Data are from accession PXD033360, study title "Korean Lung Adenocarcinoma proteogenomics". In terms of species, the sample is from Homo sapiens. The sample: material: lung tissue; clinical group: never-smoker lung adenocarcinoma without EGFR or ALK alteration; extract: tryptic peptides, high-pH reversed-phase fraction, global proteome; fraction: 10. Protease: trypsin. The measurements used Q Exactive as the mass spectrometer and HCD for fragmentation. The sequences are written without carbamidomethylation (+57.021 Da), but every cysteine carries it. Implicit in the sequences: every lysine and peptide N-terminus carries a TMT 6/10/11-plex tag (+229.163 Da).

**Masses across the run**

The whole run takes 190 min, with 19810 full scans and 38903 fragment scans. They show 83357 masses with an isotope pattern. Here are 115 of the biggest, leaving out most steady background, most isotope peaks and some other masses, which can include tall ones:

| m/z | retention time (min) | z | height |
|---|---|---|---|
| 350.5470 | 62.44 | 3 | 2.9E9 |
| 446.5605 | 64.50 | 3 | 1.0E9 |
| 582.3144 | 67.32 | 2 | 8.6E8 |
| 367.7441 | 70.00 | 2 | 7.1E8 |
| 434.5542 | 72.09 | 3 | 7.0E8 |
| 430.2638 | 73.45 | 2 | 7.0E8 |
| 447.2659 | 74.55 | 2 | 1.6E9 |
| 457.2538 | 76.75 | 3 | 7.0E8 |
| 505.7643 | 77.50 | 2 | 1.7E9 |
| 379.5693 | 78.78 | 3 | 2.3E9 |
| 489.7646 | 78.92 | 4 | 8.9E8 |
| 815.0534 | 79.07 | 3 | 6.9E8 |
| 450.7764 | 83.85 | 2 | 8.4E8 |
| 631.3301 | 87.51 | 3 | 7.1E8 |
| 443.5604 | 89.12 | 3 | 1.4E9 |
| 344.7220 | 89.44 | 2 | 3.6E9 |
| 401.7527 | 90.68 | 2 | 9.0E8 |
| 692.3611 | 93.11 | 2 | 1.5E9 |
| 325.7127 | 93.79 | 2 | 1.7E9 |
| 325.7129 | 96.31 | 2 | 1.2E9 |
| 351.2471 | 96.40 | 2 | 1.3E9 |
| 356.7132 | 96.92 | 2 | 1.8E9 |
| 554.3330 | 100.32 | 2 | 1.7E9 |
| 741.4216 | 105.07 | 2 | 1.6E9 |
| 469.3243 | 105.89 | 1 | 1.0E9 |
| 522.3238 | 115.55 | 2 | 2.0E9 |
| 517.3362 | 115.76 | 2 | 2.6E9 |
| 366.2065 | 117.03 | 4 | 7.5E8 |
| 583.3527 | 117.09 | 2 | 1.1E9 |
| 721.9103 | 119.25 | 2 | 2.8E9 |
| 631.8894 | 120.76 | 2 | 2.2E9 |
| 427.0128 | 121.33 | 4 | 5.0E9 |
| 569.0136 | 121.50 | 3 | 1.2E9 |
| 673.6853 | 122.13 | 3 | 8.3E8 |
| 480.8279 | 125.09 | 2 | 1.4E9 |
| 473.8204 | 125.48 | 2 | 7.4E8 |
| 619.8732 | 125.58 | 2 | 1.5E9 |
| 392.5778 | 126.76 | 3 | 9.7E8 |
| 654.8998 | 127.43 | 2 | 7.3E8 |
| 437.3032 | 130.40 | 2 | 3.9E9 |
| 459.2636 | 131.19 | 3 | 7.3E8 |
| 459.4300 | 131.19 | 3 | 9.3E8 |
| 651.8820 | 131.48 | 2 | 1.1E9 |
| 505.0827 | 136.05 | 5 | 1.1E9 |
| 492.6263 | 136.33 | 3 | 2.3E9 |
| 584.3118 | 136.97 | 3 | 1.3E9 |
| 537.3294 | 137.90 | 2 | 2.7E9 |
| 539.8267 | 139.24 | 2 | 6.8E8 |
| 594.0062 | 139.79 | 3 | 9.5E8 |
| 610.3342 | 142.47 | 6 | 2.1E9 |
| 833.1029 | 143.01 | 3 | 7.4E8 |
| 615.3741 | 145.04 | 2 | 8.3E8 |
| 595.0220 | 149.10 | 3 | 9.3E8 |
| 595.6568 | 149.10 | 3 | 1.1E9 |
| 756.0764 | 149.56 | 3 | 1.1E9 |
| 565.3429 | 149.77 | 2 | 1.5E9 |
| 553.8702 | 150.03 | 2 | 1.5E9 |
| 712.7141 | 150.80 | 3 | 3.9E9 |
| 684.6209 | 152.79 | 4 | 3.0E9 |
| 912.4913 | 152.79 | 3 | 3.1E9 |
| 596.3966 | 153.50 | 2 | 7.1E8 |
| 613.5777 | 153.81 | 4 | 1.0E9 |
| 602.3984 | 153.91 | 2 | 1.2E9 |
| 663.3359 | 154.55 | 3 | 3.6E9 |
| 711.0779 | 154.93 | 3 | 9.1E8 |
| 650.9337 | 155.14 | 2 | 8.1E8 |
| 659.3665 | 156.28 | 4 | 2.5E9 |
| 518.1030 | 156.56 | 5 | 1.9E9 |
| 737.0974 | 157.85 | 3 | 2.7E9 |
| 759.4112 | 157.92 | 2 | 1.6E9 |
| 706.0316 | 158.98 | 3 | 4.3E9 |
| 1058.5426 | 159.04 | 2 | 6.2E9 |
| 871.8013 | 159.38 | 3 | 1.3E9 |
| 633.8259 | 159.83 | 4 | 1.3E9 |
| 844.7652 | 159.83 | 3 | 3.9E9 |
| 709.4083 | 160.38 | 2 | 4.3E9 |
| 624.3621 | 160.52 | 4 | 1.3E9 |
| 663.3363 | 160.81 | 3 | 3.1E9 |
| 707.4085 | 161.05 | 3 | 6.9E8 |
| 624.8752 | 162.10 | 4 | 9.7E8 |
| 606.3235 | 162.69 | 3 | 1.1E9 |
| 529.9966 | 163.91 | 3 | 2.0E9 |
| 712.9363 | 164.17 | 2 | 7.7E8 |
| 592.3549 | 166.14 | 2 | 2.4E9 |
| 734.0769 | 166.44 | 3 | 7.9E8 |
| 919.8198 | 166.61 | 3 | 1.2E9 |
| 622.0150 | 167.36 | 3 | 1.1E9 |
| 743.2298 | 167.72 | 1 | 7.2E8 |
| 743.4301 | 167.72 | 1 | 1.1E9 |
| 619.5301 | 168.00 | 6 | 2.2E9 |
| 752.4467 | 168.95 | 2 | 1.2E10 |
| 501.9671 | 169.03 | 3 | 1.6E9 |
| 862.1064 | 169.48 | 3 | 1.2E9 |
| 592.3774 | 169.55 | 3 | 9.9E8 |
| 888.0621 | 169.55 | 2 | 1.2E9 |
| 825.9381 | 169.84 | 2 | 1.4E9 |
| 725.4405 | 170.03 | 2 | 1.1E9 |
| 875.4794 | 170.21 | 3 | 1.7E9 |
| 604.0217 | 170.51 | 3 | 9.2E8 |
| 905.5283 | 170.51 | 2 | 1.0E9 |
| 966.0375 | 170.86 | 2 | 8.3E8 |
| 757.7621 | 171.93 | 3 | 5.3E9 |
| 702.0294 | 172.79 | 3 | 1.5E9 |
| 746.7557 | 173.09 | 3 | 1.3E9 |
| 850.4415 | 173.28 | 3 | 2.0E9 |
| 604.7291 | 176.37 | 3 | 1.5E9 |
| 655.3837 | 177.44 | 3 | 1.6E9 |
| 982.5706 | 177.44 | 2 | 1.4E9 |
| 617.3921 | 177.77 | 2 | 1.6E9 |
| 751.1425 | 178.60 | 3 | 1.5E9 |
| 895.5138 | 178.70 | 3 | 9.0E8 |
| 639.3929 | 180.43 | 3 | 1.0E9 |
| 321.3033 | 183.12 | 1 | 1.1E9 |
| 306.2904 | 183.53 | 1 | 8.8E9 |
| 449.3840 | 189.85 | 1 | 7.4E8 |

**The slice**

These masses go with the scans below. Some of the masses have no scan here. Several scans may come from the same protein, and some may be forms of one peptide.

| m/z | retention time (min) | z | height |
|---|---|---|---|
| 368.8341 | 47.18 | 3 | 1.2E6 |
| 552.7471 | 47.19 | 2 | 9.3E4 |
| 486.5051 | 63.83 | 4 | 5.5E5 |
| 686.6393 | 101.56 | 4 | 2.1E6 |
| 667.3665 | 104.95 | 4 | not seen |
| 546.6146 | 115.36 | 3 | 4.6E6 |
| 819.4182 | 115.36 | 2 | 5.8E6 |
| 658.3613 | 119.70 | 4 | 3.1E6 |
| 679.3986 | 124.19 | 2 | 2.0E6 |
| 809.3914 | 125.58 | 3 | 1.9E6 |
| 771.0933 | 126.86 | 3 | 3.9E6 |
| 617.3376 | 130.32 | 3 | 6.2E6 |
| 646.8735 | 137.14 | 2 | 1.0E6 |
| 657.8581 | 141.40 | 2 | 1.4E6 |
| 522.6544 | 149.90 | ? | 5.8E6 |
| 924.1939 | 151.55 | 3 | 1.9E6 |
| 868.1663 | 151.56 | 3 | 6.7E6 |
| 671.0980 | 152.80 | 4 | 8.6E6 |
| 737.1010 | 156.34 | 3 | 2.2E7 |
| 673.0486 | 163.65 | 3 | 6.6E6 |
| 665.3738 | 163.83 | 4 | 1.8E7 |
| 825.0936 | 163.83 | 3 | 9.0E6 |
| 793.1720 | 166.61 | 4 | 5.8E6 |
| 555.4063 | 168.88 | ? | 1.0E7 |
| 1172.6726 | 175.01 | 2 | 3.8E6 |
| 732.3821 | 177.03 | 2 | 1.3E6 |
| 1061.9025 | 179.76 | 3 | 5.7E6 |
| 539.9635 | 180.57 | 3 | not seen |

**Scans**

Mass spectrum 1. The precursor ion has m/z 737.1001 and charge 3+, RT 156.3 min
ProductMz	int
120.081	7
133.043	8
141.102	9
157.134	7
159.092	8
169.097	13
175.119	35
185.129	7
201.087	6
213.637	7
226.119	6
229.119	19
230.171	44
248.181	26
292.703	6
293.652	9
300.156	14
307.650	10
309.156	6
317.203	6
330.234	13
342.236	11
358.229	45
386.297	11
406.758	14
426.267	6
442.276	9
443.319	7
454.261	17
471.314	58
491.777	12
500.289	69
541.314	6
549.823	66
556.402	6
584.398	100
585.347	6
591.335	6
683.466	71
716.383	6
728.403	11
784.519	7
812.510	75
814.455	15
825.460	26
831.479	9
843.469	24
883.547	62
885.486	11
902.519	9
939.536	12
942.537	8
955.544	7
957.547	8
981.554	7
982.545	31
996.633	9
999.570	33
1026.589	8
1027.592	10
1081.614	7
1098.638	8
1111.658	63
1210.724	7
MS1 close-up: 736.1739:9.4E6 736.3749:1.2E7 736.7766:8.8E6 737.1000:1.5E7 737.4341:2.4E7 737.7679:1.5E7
Proposed sequence: QLLVEAIDVPAGTATLGRR (0.99)
Protein: Integrin beta-4 (ITGB4, P16144)
Labelled peaks: 584.398 b3; 812.510 b5; 683.466 b4; 500.289 y10^2; 549.823 y11^2; 1111.658 b8; 883.547 b6; 471.314 b2; 358.229 b1; 230.171 tag ion; 175.119 y1; 999.570 y10; 982.545 y10-17; 229.119 int(VE); 814.455 y8-17; 300.156 int(VEA); 169.097 int(PA); 330.234 a1; 491.777 y10-17^2; 885.486 y9-17; 902.519 y9; 141.102 int(PA-28); 831.479 y8; 996.633 b7; 1098.638 y11; 185.129 int(AI); 443.319 a2; 1081.614 y11-17; 1210.724 b9; 784.519 a5; 157.134 int(AI-28); 981.554 y10-18; 226.119 int(PAG); 201.087 int(EA); 541.314 y11-17^2; 556.402 a3; 585.347 y5-17

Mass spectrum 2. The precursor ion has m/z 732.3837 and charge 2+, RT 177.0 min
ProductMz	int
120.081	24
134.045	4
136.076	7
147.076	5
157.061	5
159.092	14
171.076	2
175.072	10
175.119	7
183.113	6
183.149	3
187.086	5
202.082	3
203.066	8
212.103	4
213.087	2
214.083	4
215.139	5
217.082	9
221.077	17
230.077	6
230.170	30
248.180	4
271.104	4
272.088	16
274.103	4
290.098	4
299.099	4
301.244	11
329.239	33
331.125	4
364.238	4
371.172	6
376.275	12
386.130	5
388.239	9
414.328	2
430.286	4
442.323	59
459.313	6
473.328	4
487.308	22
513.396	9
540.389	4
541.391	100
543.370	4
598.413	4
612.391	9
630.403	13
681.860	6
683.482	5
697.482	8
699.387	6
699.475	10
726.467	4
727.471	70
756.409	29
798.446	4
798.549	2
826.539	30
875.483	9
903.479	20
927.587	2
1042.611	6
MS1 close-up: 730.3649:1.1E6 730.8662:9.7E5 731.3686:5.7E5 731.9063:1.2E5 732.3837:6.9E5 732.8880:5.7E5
Proposed sequence: VLVWVTDGGSSD (0.99)
Protein: von Willebrand factor A domain-containing protein 1 (VWA1, Q6PCB0)
Labelled peaks: 541.391 b3; 727.471 b4; 442.323 b2; 329.239 b1; 230.170 tag ion; 826.539 b5; 221.077 y2; 159.092 Imm-W; 301.244 a1; 699.475 a4; 175.072 int(SS); 217.082 int(TD); 513.396 a3; 203.066 y2-18; 1042.611 b7; 230.077 int(DGG); 157.061 int(SS-18); 147.076 int(SS-28); 274.103 int(TDG); 331.125 int(TDGG); 134.045 y1; 290.098 y3-18; 202.082 int(GGS); 927.587 b6; 798.549 a5; 414.328 a2

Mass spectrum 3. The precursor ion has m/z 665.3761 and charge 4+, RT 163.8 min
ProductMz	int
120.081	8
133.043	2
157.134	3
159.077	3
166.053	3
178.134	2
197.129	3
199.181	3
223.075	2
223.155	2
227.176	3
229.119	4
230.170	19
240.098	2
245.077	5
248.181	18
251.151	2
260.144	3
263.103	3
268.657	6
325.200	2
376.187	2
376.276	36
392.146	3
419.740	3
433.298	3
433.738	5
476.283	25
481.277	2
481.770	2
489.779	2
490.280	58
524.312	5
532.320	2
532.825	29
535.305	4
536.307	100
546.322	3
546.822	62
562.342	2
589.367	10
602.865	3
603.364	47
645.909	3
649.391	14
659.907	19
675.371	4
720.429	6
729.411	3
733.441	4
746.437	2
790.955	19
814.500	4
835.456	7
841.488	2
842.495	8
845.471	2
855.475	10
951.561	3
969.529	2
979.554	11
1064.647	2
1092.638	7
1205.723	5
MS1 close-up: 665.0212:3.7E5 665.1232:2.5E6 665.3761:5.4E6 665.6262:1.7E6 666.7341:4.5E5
Proposed sequence: LGANSGLHIIIFDEIDAICK at M+1 (0.99)
Protein: Vesicle-fusing ATPase (NSF, P46459)
Labelled peaks: 536.307 y2; 546.822 b9^2; 490.280 b8^2; 603.364 b10^2; 376.276 y1; 230.170 tag ion; 790.955 b13^2; 659.907 b11^2; 649.391 y3; 979.554 b8; 855.475 b14^2; 842.495 b7; 120.081 Imm-F; 835.456 y5; 1092.638 b9; 268.657 y2^2; 720.429 y4; 1205.723 b10; 245.077 int(DE); 814.500 a7; 229.119 int(ID); 733.441 b12^2; 227.176 int(II); 729.411 b6; 392.146 int(FDE); 263.103 int(FD); 199.181 int(II-28); 951.561 a8; 260.144 y2-17^2; 481.277 b8-18^2; 376.187 int(IFD); 251.151 int(LH); 133.043 Imm-C(cam); 969.529 b16^2; 481.770 b8-17^2; 1064.647 a9; 223.155 int(LH-28); 325.200 y3^2

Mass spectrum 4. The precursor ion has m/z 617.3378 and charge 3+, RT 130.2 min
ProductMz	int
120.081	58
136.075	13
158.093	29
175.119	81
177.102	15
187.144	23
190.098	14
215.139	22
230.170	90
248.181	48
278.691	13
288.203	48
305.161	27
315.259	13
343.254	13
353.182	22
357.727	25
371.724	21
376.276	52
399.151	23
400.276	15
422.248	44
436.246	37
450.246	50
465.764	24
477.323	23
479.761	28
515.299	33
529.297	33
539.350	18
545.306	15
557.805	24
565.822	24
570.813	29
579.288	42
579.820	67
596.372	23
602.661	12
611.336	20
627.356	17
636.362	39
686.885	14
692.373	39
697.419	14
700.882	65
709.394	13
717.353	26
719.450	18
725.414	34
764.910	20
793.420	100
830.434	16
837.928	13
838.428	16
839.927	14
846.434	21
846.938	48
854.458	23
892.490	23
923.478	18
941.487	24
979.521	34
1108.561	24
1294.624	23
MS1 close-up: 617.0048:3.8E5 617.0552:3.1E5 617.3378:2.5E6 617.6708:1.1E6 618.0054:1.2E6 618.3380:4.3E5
Proposed sequence: LGRGEESVTLEQFR (0.99)
Protein: Zinc finger ZZ-type and EF-hand domain-containing protein 1 (ZZEF1, O43149)
Labelled peaks: 793.420 y6; 230.170 tag ion; 175.119 y1; 579.820 b9^2; 700.882 b11^2; 120.081 Imm-F; 450.246 y3; 579.288 y4; 692.373 y5; 636.362 b10^2; 436.246 b6^2; 725.414 b5-17; 979.521 y8; 529.297 b8^2; 158.093 y1-17; 570.813 b9-18^2; 479.761 b7^2; 305.161 y2-17; 717.353 y12-17^2; 941.487 b7-17; 1108.561 y9; 596.372 b4-17; 1294.624 y11; 187.144 int(TL-28); 892.490 y7; 854.458 b6-17; 215.139 int(TL); 371.724 b5^2; 611.336 precursor-18^3; 764.910 b12^2; 539.350 b3-17; 627.356 b10-18^2; 400.276 b2; 278.691 b3^2; 343.254 b1; 315.259 a1

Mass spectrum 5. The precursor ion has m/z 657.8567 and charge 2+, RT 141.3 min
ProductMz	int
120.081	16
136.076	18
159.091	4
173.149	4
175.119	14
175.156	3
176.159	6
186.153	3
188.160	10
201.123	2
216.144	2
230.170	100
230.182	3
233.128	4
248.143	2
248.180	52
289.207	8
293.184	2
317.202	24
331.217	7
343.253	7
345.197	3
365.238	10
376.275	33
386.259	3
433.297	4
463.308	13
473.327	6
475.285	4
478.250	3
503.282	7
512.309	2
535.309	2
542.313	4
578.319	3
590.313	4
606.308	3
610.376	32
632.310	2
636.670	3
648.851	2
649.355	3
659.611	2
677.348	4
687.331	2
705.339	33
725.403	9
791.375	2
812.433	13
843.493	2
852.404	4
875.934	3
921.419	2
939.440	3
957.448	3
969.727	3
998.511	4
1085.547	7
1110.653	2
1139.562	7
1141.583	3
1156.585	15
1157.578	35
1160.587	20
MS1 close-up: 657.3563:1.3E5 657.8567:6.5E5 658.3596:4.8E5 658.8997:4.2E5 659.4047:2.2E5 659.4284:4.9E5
Proposed sequence: SWSDFSK (0.99)
Protein: Xylulose kinase (XYLB, O75191)
Labelled peaks: 230.170 tag ion; 376.275 y1; 705.339 b4; 610.376 y3; 317.202 b1; 120.081 Imm-F; 463.308 y2; 812.433 y5; 725.403 y4; 289.207 a1; 503.282 b2; 998.511 y6; 475.285 a2; 852.404 b5; 159.091 Imm-W; 590.313 b3; 677.348 a4; 649.355 precursor-18^2 isotope; 939.440 b6; 687.331 b4-18; 648.851 precursor-18^2

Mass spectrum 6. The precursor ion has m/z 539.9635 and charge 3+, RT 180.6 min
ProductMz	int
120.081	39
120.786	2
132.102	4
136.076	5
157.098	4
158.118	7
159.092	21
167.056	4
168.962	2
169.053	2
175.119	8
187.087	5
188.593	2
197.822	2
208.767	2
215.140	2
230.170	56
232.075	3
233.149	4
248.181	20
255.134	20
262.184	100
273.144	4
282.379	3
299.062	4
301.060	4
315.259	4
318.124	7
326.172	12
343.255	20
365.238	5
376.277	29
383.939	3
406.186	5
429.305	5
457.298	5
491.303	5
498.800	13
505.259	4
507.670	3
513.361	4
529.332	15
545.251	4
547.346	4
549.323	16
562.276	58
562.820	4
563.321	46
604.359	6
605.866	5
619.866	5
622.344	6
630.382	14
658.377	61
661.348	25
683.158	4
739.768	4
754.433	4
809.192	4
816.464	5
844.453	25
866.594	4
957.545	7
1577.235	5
Proposed sequence: IWEWLVGVACR (0.99)
Protein: Zinc finger ZZ-type and EF-hand domain-containing protein 1 (ZZEF1, O43149)
Labelled peaks: 658.377 b3; 562.276 y5; 230.170 tag ion; 844.453 b4; 661.348 y6; 159.092 Imm-W; 343.255 b1; 529.332 b2; 630.382 a3; 175.119 y1; 318.124 y2-17; 957.545 b5; 406.186 y3; 816.464 a4; 505.259 y4; 545.251 y5-17; 315.259 a1

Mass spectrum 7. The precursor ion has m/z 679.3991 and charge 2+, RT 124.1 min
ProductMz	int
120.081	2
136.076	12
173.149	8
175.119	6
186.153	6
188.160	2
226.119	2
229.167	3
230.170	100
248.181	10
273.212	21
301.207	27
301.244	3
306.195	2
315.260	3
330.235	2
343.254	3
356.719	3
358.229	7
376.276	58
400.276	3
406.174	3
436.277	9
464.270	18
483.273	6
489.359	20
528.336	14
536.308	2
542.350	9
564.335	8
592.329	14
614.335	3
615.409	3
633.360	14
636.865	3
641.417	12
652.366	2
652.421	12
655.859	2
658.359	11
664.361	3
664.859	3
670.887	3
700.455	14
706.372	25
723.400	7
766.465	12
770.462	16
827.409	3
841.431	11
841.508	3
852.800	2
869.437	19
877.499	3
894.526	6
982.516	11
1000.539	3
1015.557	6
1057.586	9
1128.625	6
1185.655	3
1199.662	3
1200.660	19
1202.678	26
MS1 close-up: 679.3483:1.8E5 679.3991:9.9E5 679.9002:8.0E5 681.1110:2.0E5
Proposed sequence: AYQNYIK (0.99)
Protein: Neprilysin (MME, P08473)
Labelled peaks: 230.170 tag ion; 376.276 y1; 301.207 b1; 706.372 b4; 273.212 a1; 489.359 y2; 869.437 b5; 464.270 b2; 592.329 b3; 766.465 y4; 136.076 Imm-Y; 652.421 y3; 982.516 b6; 1057.586 y6; 436.277 a2; 564.335 a3; 894.526 y5; 670.887 precursor-17^2; 406.174 int(YQN); 877.499 y5-17

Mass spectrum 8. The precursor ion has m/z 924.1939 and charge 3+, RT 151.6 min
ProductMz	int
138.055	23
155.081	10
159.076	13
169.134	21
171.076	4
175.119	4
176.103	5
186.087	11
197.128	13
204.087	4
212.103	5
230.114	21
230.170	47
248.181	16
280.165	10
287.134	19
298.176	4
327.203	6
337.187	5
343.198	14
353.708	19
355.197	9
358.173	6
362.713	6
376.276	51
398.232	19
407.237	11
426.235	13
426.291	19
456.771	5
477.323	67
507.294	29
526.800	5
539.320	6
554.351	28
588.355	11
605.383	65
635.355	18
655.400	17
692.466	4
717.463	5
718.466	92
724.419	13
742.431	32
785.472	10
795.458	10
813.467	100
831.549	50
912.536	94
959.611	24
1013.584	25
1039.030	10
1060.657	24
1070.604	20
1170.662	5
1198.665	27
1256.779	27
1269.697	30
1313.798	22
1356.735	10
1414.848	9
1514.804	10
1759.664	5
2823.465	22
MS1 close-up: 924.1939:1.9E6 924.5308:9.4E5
Proposed sequence: PVQTSAVTGQASTGPVTQIIQTK (0.99)
Protein: Host cell factor 1 (HCFC1, P51610)
Labelled peaks: 813.467 b6; 912.536 b7; 718.466 y4; 477.323 y2; 605.383 y3; 376.276 y1; 831.549 y5; 230.170 tag ion; 742.431 b5; 1269.697 b11; 554.351 b3; 1198.665 b10; 1256.779 y9; 1013.584 b8; 1060.657 y7; 959.611 y6; 1313.798 y10; 230.114 int(QT); 169.134 int(PV-28); 1070.604 b9; 426.291 b2; 287.134 int(TGQ); 655.400 b4; 343.198 int(TQI); 724.419 b5-18; 426.235 int(PVTQ); 197.128 int(PV); 159.076 int(SA); 186.087 int(GQ); 588.355 y3-17; 155.081 int(GP); 795.458 b6-18; 1356.735 b12; 785.472 a6; 280.165 int(PVT-18); 1514.804 b14; 1414.848 y11; 355.197 int(TGPV); 358.173 int(TGQA); 539.320 int(PVTQI); 1170.662 a10; 212.103 int(QT-18); 298.176 int(PVT)

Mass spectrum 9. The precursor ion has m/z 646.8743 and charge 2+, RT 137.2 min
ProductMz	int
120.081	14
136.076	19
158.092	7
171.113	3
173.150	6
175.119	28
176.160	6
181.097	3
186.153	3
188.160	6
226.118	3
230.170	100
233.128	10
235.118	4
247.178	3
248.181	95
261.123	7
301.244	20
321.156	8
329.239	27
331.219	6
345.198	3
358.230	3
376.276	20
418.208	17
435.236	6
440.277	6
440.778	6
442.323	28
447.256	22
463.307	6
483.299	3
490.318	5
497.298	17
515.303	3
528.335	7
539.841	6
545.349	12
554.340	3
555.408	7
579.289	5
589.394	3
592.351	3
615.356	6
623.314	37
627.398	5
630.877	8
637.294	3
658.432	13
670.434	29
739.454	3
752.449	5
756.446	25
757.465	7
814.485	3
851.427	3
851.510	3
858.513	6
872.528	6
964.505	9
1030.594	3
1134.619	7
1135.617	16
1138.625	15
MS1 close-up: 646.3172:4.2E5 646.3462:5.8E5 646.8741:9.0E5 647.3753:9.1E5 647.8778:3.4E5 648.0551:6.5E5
Proposed sequence: VLIDSTPYR (0.99)
Protein: Small ribosomal subunit protein eS8 (RPS8, P62241)
Labelled peaks: 230.170 tag ion; 623.314 y5; 670.434 b4; 175.119 y1; 442.323 b2; 329.239 b1; 301.244 a1; 136.076 Imm-Y; 418.208 y3-17; 964.505 y8; 321.156 y2-17; 158.092 y1-17; 757.465 b5; 555.408 b3; 435.236 y3; 858.513 b6; 739.454 b5-18; 851.427 y7

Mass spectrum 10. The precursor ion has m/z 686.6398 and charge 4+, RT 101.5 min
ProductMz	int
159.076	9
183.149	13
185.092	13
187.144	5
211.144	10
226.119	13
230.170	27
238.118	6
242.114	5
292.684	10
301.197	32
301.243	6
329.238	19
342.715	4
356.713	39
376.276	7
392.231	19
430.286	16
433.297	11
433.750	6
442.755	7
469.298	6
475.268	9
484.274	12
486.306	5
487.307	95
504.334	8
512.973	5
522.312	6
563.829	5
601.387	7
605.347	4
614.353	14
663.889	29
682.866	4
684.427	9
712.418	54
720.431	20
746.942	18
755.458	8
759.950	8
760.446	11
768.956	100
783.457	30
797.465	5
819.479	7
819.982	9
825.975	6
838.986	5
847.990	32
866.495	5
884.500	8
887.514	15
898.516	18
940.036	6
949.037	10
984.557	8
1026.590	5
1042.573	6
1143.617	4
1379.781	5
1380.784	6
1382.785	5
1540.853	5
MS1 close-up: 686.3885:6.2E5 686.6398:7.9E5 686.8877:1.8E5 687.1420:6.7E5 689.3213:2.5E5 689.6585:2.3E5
Proposed sequence: VTGPQATTGTPLVTM(ox)RPASQAGK (0.90)
Protein: Host cell factor 1 (HCFC1, P51610)
Labelled peaks: 487.307 b3; 712.418 b5; 783.457 b6; 230.170 tag ion; 329.238 b1; 430.286 b2; 887.514 y7; 433.297 y2; 684.427 a5; 504.334 y3; 884.500 b7; 755.458 a6; 376.276 y1; 301.243 a1; 1042.573 b9; 522.312 y8^2; 469.298 b3-18; 1026.590 y8-17; 866.495 b7-18; 1143.617 b10

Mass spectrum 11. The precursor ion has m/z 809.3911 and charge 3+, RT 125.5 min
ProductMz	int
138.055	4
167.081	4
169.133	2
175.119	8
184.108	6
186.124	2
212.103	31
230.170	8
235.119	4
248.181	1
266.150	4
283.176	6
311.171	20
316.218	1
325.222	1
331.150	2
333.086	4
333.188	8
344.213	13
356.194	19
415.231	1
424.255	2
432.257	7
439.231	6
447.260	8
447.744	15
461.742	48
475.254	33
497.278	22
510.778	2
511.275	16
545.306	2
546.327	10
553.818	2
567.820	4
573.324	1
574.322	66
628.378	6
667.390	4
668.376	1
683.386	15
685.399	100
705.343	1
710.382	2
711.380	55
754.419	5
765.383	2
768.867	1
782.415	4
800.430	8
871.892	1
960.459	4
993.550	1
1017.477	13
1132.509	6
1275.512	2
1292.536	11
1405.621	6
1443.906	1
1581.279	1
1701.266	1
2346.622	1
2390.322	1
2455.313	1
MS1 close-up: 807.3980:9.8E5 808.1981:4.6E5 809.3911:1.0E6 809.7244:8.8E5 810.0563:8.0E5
Proposed sequence: NMVHPNVICDGCN(deam)GPVVGTR (0.99)
Protein: Sequestosome-1 (SQSTM1, Q13501)
Labelled peaks: 685.399 y7; 574.322 b3; 711.380 b4; 461.742 b6^2; 475.254 b2; 212.103 int(PN); 311.171 int(PNV); 356.194 b4^2; 511.275 b7^2; 683.386 a4; 344.213 b1; 1017.477 y10; 1292.536 y12; 546.327 a3; 447.260 a2; 800.430 y8; 230.170 tag ion; 333.188 y3; 175.119 y1; 432.257 y4; 184.108 int(PN-28); 628.378 y6; 1132.509 y11; 1405.621 y13; 782.415 y8-18; 333.086 int(CDG); 235.119 int(HP); 960.459 y9; 567.820 b8^2; 667.390 y7-18; 1275.512 y12-17; 424.255 int(PNVI); 668.376 y7-17; 415.231 y4-17; 316.218 a1; 705.343 b10^2

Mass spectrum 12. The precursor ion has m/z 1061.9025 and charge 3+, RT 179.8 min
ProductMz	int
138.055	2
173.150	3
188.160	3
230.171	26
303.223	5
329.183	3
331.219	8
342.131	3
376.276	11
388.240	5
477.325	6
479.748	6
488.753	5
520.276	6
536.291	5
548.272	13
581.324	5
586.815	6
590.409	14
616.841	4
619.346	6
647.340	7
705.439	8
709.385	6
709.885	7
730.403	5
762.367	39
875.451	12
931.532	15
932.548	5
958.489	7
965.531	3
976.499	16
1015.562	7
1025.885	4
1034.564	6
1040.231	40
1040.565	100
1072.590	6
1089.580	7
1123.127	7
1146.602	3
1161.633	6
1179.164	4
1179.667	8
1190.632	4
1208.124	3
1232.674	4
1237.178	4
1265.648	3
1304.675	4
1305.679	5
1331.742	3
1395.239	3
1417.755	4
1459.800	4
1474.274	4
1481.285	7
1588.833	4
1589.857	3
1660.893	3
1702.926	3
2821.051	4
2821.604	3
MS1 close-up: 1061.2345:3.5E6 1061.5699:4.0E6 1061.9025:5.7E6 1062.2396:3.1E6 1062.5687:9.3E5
Proposed sequence: TGCVDLTITNLLEGAVAFM(ox)PEDITK at M+1 (0.90)
Protein: Lipid droplet-regulating VLDL assembly factor AUP1 (AUP1, Q9Y679)
Labelled peaks: 1040.565 precursor-64^3 isotope; 1040.231 precursor-64^3; 762.367 b5; 230.171 tag ion; 976.499 b7; 931.532 y6; 590.409 y3; 548.272 b3; 875.451 b6; 376.276 y1; 705.439 y4; 331.219 b1; 1089.580 b8; 958.489 b7-18; 647.340 b4; 477.325 y2; 619.346 a4; 520.276 a3; 1161.633 y8-64; 388.240 b2; 303.223 a1; 1305.679 b10 isotope; 1232.674 y9-64; 1190.632 b9; 1459.800 y12-64; 1417.755 b11; 1304.675 b10; 1331.742 y10-64; 329.183 int(ITN); 342.131 int(PED)

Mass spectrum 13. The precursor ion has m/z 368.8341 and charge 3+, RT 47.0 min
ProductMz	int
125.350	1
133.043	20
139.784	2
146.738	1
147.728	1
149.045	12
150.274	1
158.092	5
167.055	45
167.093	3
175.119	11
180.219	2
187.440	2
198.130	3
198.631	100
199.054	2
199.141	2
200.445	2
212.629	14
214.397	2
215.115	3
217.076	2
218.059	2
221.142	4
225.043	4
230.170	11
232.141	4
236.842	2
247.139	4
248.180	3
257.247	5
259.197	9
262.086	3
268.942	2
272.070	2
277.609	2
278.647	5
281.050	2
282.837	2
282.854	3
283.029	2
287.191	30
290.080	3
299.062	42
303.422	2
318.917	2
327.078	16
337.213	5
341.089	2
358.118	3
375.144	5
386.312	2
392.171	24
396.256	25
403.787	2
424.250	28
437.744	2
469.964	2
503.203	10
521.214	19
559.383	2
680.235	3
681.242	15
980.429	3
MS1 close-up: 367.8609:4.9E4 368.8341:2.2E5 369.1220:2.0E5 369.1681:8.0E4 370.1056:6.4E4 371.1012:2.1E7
Proposed sequence: GHCECGR (0.99)
Protein: Integrin beta-4 (ITGB4, P16144)
Labelled peaks: 287.191 b1; 424.250 b2; 396.256 a2; 392.171 y3; 133.043 Imm-C(cam); 521.214 y4; 681.242 y5; 212.629 b2^2; 230.170 tag ion; 175.119 y1; 503.203 y4-18; 259.197 a1; 158.092 y1-17; 375.144 y3-17; 232.141 y2; 215.115 y2-17

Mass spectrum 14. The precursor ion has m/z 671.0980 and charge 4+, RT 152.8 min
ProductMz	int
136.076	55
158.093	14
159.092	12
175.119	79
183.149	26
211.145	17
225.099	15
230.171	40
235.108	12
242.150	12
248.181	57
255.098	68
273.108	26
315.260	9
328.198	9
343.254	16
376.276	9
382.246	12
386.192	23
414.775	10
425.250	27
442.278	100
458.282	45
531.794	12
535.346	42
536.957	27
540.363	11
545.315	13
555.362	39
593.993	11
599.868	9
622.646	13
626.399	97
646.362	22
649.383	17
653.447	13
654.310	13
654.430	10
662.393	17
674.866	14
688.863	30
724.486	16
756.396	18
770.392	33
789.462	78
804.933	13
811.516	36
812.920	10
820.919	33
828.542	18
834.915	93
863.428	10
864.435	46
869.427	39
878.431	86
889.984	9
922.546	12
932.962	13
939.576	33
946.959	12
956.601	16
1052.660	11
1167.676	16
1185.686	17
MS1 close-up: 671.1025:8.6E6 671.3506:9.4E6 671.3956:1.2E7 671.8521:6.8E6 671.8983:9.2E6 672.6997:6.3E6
Proposed sequence: IDSTPYRQWYESHYALPLGR (0.99)
Protein: Small ribosomal subunit protein eS8 (RPS8, P62241)
Labelled peaks: 442.278 y4; 626.399 y6; 834.915 b11^2; 878.431 b12^2; 175.119 y1; 789.462 y7; 136.076 Imm-Y; 458.282 b2; 230.171 tag ion; 555.362 y5; 869.427 b12-18^2; 770.392 b10^2; 688.863 b9^2; 425.250 y4-17; 183.149 int(LP-28); 646.362 b4; 211.145 int(LP); 343.254 b1; 225.099 int(SH); 158.093 y1-17; 545.315 b3; 531.794 b7^2; 235.108 int(YA); 159.092 Imm-W; 946.959 b13^2; 315.260 a1; 328.198 y3-17

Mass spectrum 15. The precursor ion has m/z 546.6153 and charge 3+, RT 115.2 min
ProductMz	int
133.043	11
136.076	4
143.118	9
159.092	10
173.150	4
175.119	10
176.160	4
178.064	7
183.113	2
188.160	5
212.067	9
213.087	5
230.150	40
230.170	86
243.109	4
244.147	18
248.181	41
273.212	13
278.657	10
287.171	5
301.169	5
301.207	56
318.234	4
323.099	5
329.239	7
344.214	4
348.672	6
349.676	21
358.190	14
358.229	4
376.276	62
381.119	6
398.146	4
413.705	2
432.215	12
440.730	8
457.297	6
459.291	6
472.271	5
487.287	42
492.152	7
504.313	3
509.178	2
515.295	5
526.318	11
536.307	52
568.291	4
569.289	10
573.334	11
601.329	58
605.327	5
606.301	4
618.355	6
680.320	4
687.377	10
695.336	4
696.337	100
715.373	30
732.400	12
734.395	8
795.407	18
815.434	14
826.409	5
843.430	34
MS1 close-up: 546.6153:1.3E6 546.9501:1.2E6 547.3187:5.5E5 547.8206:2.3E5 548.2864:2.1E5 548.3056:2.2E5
Proposed sequence: AWNNQVCCK (0.99)
Protein: Host cell factor 1 (HCFC1, P51610)
Labelled peaks: 696.337 y3; 230.170 tag ion; 376.276 y1; 601.329 b3; 301.207 b1; 536.307 y2; 487.287 b2; 843.430 b5; 715.373 b4; 795.407 y4; 815.434 a5; 273.212 a1; 133.043 Imm-C(cam); 573.334 a3; 687.377 a4; 159.092 Imm-W; 348.672 y3^2; 459.291 a2; 826.409 b5-17; 243.109 int(NQ)

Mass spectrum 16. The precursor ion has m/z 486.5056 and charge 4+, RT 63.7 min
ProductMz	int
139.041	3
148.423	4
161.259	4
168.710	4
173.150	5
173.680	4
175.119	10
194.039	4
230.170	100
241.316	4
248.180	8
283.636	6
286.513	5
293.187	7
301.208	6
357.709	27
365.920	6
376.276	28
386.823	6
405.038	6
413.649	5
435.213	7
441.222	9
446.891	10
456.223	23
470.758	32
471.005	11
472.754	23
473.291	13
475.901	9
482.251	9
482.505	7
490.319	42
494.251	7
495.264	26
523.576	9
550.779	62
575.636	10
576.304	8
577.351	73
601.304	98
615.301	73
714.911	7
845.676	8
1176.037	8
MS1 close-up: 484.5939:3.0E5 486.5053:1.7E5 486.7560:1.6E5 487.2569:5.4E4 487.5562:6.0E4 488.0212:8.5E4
Proposed sequence: AQREEEQEHSNK (0.99)
Protein: Nucleolar GTP-binding protein 2 (GNL2, Q13823)
Labelled peaks: 230.170 tag ion; 577.351 y3; 615.301 b8^2; 550.779 b7^2; 490.319 y2; 376.276 y1; 357.709 b4^2; 456.223 b9^3; 473.291 y2-17; 482.251 precursor-17^4; 293.187 b3^2; 482.505 precursor-17^4 isotope; 301.208 b1

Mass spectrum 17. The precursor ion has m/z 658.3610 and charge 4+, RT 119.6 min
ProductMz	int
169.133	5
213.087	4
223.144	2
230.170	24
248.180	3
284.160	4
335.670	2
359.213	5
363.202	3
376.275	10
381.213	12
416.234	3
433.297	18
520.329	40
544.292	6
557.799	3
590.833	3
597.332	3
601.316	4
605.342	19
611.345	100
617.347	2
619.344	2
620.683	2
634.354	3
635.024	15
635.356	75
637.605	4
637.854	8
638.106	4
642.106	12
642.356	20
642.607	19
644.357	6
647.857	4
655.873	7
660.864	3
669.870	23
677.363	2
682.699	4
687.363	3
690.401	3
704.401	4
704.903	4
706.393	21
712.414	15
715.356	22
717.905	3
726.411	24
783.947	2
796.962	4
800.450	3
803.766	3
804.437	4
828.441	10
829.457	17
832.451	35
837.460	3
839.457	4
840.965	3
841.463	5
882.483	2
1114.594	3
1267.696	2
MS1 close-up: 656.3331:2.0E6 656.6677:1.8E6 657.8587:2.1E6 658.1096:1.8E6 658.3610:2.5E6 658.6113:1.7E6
Proposed sequence: EGQGNLPVRGTIPDM(ox)IADSGK at M+1 (0.90)
Protein: NEDD8-activating enzyme E1 regulatory subunit (NAE1, Q13564)
Labelled peaks: 635.356 y4; 520.329 y3; 832.451 b14^2; 726.411 b12^2; 230.170 tag ion; 669.870 b11^2; 715.356 b5; 706.393 y5; 642.356 precursor-64^4 isotope; 642.607 precursor-64^4 2nd isotope; 433.297 y2; 642.106 precursor-64^4; 376.275 y1; 828.441 b6; 544.292 b3; 359.213 b1; 601.316 b4; 213.087 int(PD); 687.363 a5; 590.833 b9^2; 800.450 a6; 717.905 b12-17^2; 1114.594 y9-64; 416.234 b2; 660.864 b11-18^2; 619.344 b10^2; 617.347 y4-18

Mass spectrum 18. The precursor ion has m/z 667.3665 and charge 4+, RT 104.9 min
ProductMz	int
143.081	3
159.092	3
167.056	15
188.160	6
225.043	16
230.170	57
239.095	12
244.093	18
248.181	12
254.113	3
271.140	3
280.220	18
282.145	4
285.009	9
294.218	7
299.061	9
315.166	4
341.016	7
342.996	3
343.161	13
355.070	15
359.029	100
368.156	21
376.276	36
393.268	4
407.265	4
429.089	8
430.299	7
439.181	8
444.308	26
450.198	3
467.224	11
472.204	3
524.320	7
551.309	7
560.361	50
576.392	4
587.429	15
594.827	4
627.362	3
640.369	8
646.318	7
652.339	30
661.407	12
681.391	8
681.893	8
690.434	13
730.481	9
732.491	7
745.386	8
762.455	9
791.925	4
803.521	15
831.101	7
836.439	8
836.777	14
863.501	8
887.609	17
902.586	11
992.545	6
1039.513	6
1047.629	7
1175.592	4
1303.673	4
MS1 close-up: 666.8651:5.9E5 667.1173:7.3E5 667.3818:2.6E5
Proposed sequence: KPECQSDWQCPGKK at M+2 (0.99)
Protein: Antileukoproteinase (SLPI, P03973)
Labelled peaks: 230.170 tag ion; 376.276 y1; 652.339 b7^2; 444.308 y4^2; 887.609 y4; 587.429 b1; 681.893 y7^2 isotope; 681.391 y7^2; 745.386 b8^2; 524.320 y5^2; 294.218 b1^2; 551.309 b5^2; 1047.629 y5; 1039.513 y13^2; 594.827 b6^2; 407.265 b3^2; 1303.673 b7; 159.092 Imm-W

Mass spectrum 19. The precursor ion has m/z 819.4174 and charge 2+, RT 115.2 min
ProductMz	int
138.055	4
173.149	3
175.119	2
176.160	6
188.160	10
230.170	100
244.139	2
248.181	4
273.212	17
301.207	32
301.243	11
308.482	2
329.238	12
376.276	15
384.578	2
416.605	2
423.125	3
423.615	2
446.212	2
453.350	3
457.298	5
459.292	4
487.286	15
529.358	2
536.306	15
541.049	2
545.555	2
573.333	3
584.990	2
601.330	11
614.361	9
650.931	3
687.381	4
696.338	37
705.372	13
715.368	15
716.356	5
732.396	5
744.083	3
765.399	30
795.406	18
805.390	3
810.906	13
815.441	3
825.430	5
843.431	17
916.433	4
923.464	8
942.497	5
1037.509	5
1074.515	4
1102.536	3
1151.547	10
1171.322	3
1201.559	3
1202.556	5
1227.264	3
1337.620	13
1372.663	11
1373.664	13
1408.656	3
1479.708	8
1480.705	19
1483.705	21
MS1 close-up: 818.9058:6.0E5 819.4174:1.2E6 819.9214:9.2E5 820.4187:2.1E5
The same neutral mass as scan 15, at another charge and at about the same time. The peaks in common include scan 15's b2, b3, b4, b5, y1, y2, y3 and y4.
Proposed sequence: AWNNQVCCK (0.99)
Protein: Host cell factor 1 (HCFC1, P51610)
Labelled peaks: 230.170 tag ion; 696.338 y3; 301.207 b1; 795.406 y4; 273.212 a1; 843.431 b5; 715.368 b4; 376.276 y1; 487.286 b2; 536.306 y2; 1337.620 y8; 810.906 precursor-17^2; 601.330 b3; 1151.547 y7; 923.464 y5; 1037.509 y6; 942.497 b6; 687.381 a4; 459.292 a2; 1102.536 b7; 815.441 a5; 573.333 a3

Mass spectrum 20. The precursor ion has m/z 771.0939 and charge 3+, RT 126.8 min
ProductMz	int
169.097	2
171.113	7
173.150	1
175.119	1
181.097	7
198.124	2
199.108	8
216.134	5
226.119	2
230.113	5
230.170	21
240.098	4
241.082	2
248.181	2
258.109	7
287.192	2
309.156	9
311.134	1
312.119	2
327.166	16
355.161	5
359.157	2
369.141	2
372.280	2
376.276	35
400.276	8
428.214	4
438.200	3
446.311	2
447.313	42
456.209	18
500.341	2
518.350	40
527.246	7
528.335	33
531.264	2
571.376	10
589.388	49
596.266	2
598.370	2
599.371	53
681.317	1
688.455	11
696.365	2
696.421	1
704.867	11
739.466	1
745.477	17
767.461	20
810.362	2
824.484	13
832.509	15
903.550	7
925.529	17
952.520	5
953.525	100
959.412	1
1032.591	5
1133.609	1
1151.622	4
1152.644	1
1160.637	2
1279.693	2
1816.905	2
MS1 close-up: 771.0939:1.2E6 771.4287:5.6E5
Proposed sequence: GLQAPAGEPTQEASGVAAAK (0.99)
Protein: ATP-binding cassette sub-family D member 1 (ABCD1, P33897)
Labelled peaks: 953.525 b8; 599.371 b4; 589.388 y4; 447.313 y2; 518.350 y3; 376.276 y1; 528.335 b3; 230.170 tag ion; 767.461 b6; 456.209 int(EPTQ); 925.529 a8; 745.477 y6; 327.166 int(PTQ); 832.509 y7; 824.484 b7; 688.455 y5; 571.376 y4-18; 309.156 int(PTQ-18); 199.108 int(PT); 400.276 b2; 171.113 int(VA); 903.550 y8; 527.246 int(PTQEA); 258.109 int(QE); 181.097 int(PT-18); 1032.591 y9; 230.113 int(TQ); 355.161 int(PAGE); 240.098 int(QE-18); 1151.622 b10; 1279.693 b11; 500.341 a3; 169.097 int(AP); 226.119 int(PAG); 287.192 b1; 1160.637 y10; 372.280 a2; 359.157 int(TQE); 739.466 a6; 1133.609 b10-18; 696.421 b5

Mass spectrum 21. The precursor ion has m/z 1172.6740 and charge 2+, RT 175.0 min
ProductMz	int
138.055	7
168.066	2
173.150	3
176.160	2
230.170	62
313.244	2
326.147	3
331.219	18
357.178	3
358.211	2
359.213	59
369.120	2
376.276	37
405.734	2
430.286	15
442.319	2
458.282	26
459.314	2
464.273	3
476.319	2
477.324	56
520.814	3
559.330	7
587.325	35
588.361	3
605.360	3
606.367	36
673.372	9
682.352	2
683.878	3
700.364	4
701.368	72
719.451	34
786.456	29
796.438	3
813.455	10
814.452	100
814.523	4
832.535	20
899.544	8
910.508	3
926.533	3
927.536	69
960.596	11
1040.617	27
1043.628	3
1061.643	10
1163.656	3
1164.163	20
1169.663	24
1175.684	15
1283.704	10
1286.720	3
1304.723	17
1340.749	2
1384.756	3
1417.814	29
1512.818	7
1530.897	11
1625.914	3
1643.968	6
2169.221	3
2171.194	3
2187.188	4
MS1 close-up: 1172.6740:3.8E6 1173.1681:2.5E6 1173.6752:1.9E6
Proposed sequence: EVENLILENTQLLETK (0.99)
Protein: C-Jun-amino-terminal kinase-interacting protein 4 (SPAG9, O60271)
Labelled peaks: 814.452 b5; 701.368 b4; 927.536 b6; 230.170 tag ion; 359.213 b1; 477.324 y2; 376.276 y1; 606.367 y3; 587.325 b3; 719.451 y4; 786.456 a5; 1417.814 y10; 1040.617 b7; 458.282 b2; 1169.663 b8; 1164.163 precursor-17^2; 832.535 y5; 331.219 a1; 1304.723 y9; 430.286 a2; 1175.684 y8; 1530.897 y11; 960.596 y6; 1283.704 b9; 1061.643 y7; 673.372 a4; 899.544 a6; 1512.818 b11; 559.330 a3; 1643.968 y12; 814.523 y5-18; 1043.628 y7-18; 357.178 int(ENL); 1384.756 b10; 1286.720 y9-18; 588.361 y3-18; 796.438 b5-18; 910.508 b6-17; 459.314 y2-18

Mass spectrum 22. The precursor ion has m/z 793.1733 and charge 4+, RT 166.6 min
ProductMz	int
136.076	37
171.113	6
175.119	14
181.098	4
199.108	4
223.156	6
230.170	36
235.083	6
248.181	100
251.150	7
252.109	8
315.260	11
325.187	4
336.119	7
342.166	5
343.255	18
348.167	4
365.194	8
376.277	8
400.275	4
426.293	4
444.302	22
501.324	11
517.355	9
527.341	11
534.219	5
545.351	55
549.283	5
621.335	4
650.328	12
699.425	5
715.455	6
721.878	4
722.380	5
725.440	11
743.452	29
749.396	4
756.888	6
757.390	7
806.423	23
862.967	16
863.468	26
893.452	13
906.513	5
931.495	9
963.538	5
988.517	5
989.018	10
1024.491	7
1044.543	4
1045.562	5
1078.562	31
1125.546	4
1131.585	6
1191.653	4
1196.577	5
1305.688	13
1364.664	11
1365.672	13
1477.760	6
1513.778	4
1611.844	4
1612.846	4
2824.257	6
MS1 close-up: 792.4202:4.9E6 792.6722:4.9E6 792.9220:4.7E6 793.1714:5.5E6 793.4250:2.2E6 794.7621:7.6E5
Proposed sequence: no confident match

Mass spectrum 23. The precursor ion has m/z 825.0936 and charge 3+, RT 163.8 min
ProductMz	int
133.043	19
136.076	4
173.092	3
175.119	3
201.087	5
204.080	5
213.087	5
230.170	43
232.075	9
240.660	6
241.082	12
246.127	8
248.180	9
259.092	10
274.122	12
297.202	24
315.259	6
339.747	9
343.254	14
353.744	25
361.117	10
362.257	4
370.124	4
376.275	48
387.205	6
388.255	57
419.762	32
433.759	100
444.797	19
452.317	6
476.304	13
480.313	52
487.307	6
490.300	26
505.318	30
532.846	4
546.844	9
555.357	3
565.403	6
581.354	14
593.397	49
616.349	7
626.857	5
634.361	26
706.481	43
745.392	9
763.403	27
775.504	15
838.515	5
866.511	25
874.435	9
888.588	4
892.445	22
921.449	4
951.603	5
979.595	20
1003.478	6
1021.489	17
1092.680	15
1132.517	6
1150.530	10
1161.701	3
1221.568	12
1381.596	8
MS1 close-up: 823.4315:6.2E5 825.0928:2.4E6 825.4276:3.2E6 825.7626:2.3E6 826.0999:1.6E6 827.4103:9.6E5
Proposed sequence: LHLLCLLCAEEEEEEK (0.99)
Protein: AP-5 complex subunit beta-1 (AP5B1, Q2VPB7)
Labelled peaks: 433.759 b5^2; 480.313 b2; 593.397 b3; 376.275 y1; 230.170 tag ion; 706.481 b4; 505.318 y2; 763.403 y4; 490.300 b6^2; 634.361 y3; 866.511 b5; 353.744 b4^2; 297.202 b3^2; 892.445 y5; 979.595 b6; 133.043 Imm-C(cam); 1021.489 y6; 1092.680 b7; 343.254 b1; 274.122 int(LC); 1221.568 y8; 241.082 int(EE-18); 1150.530 y7; 361.117 int(CAE); 259.092 int(EE); 232.075 int(CA); 546.844 b7^2; 874.435 y5-18; 745.392 y4-18; 246.127 int(LC-28); 1381.596 y9; 616.349 y3-18; 452.317 a2; 487.307 y2-18; 240.660 b2^2; 1132.517 y7-18; 387.205 int(LLC); 1003.478 y6-18; 315.259 a1; 565.403 a3; 626.857 b8^2; 204.080 int(CA-28); 838.515 a5; 951.603 a6; 201.087 int(AE); 173.092 int(AE-28)

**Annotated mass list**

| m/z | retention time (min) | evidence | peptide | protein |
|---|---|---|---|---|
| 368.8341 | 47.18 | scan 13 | GHCECGR | ITGB4 |
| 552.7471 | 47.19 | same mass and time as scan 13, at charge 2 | GHCECGR | ITGB4 |
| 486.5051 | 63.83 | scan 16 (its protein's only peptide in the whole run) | AQREEEQEHSNK | GNL2 (rests on one peptide) |
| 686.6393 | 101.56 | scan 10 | VTGPQATTGTPLVTM(ox)RPASQAGK | HCFC1 |
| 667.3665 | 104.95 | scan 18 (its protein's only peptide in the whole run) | KPECQSDWQCPGKK at M+2 | SLPI (rests on one peptide) |
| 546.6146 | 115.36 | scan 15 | AWNNQVCCK | HCFC1 |
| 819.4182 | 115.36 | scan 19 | AWNNQVCCK | HCFC1 |
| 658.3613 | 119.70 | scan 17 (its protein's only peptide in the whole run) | EGQGNLPVRGTIPDM(ox)IADSGK at M+1 | NAE1 (rests on one peptide) |
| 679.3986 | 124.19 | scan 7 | AYQNYIK | MME |
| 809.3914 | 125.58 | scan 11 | NMVHPNVICDGCN(deam)GPVVGTR | SQSTM1 |
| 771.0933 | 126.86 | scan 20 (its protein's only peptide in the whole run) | GLQAPAGEPTQEASGVAAAK | ABCD1 (rests on one peptide) |
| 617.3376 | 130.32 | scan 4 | LGRGEESVTLEQFR | ZZEF1 |
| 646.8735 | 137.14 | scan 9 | VLIDSTPYR | RPS8 |
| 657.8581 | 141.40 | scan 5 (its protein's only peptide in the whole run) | SWSDFSK | XYLB (rests on one peptide) |
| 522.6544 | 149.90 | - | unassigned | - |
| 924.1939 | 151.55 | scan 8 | PVQTSAVTGQASTGPVTQIIQTK | HCFC1 |
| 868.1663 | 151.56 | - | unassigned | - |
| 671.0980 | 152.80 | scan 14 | IDSTPYRQWYESHYALPLGR | RPS8 |
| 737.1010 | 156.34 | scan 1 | QLLVEAIDVPAGTATLGRR | ITGB4 |
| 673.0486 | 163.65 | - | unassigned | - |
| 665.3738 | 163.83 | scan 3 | LGANSGLHIIIFDEIDAICK at M+1 | NSF |
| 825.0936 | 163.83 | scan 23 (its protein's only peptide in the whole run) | LHLLCLLCAEEEEEEK | AP5B1 (rests on one peptide) |
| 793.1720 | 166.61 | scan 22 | unassigned | - |
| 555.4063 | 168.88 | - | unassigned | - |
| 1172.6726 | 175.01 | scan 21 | EVENLILENTQLLETK | SPAG9 |
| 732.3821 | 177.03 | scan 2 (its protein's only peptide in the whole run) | VLVWVTDGGSSD | VWA1 (rests on one peptide) |
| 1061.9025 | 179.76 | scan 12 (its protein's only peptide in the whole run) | TGCVDLTITNLLEGAVAFM(ox)PEDITK at M+1 | AUP1 (rests on one peptide) |
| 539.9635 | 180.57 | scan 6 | IWEWLVGVACR | ZZEF1 |

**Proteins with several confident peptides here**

- Scans 1 and 13: 2 peptides of Integrin beta-4 (ITGB4, P16144). These scans cover residues 594-600 and 959-977 of its 1822 residues.
- Scans 4 and 6: 2 peptides of Zinc finger ZZ-type and EF-hand domain-containing protein 1 (ZZEF1, O43149). These scans cover residues 88-101 and 2827-2837 of its 2961 residues.
- Scans 8, 10, 15 and 19: 3 peptides of Host cell factor 1 (HCFC1, P51610). These scans cover residues 346-354, 489-511 and 691-713 of its 2035 residues.
- Scans 9 and 14: 2 peptides of Small ribosomal subunit protein eS8 (RPS8, P62241). These scans cover residues 102-123 of its 208 residues.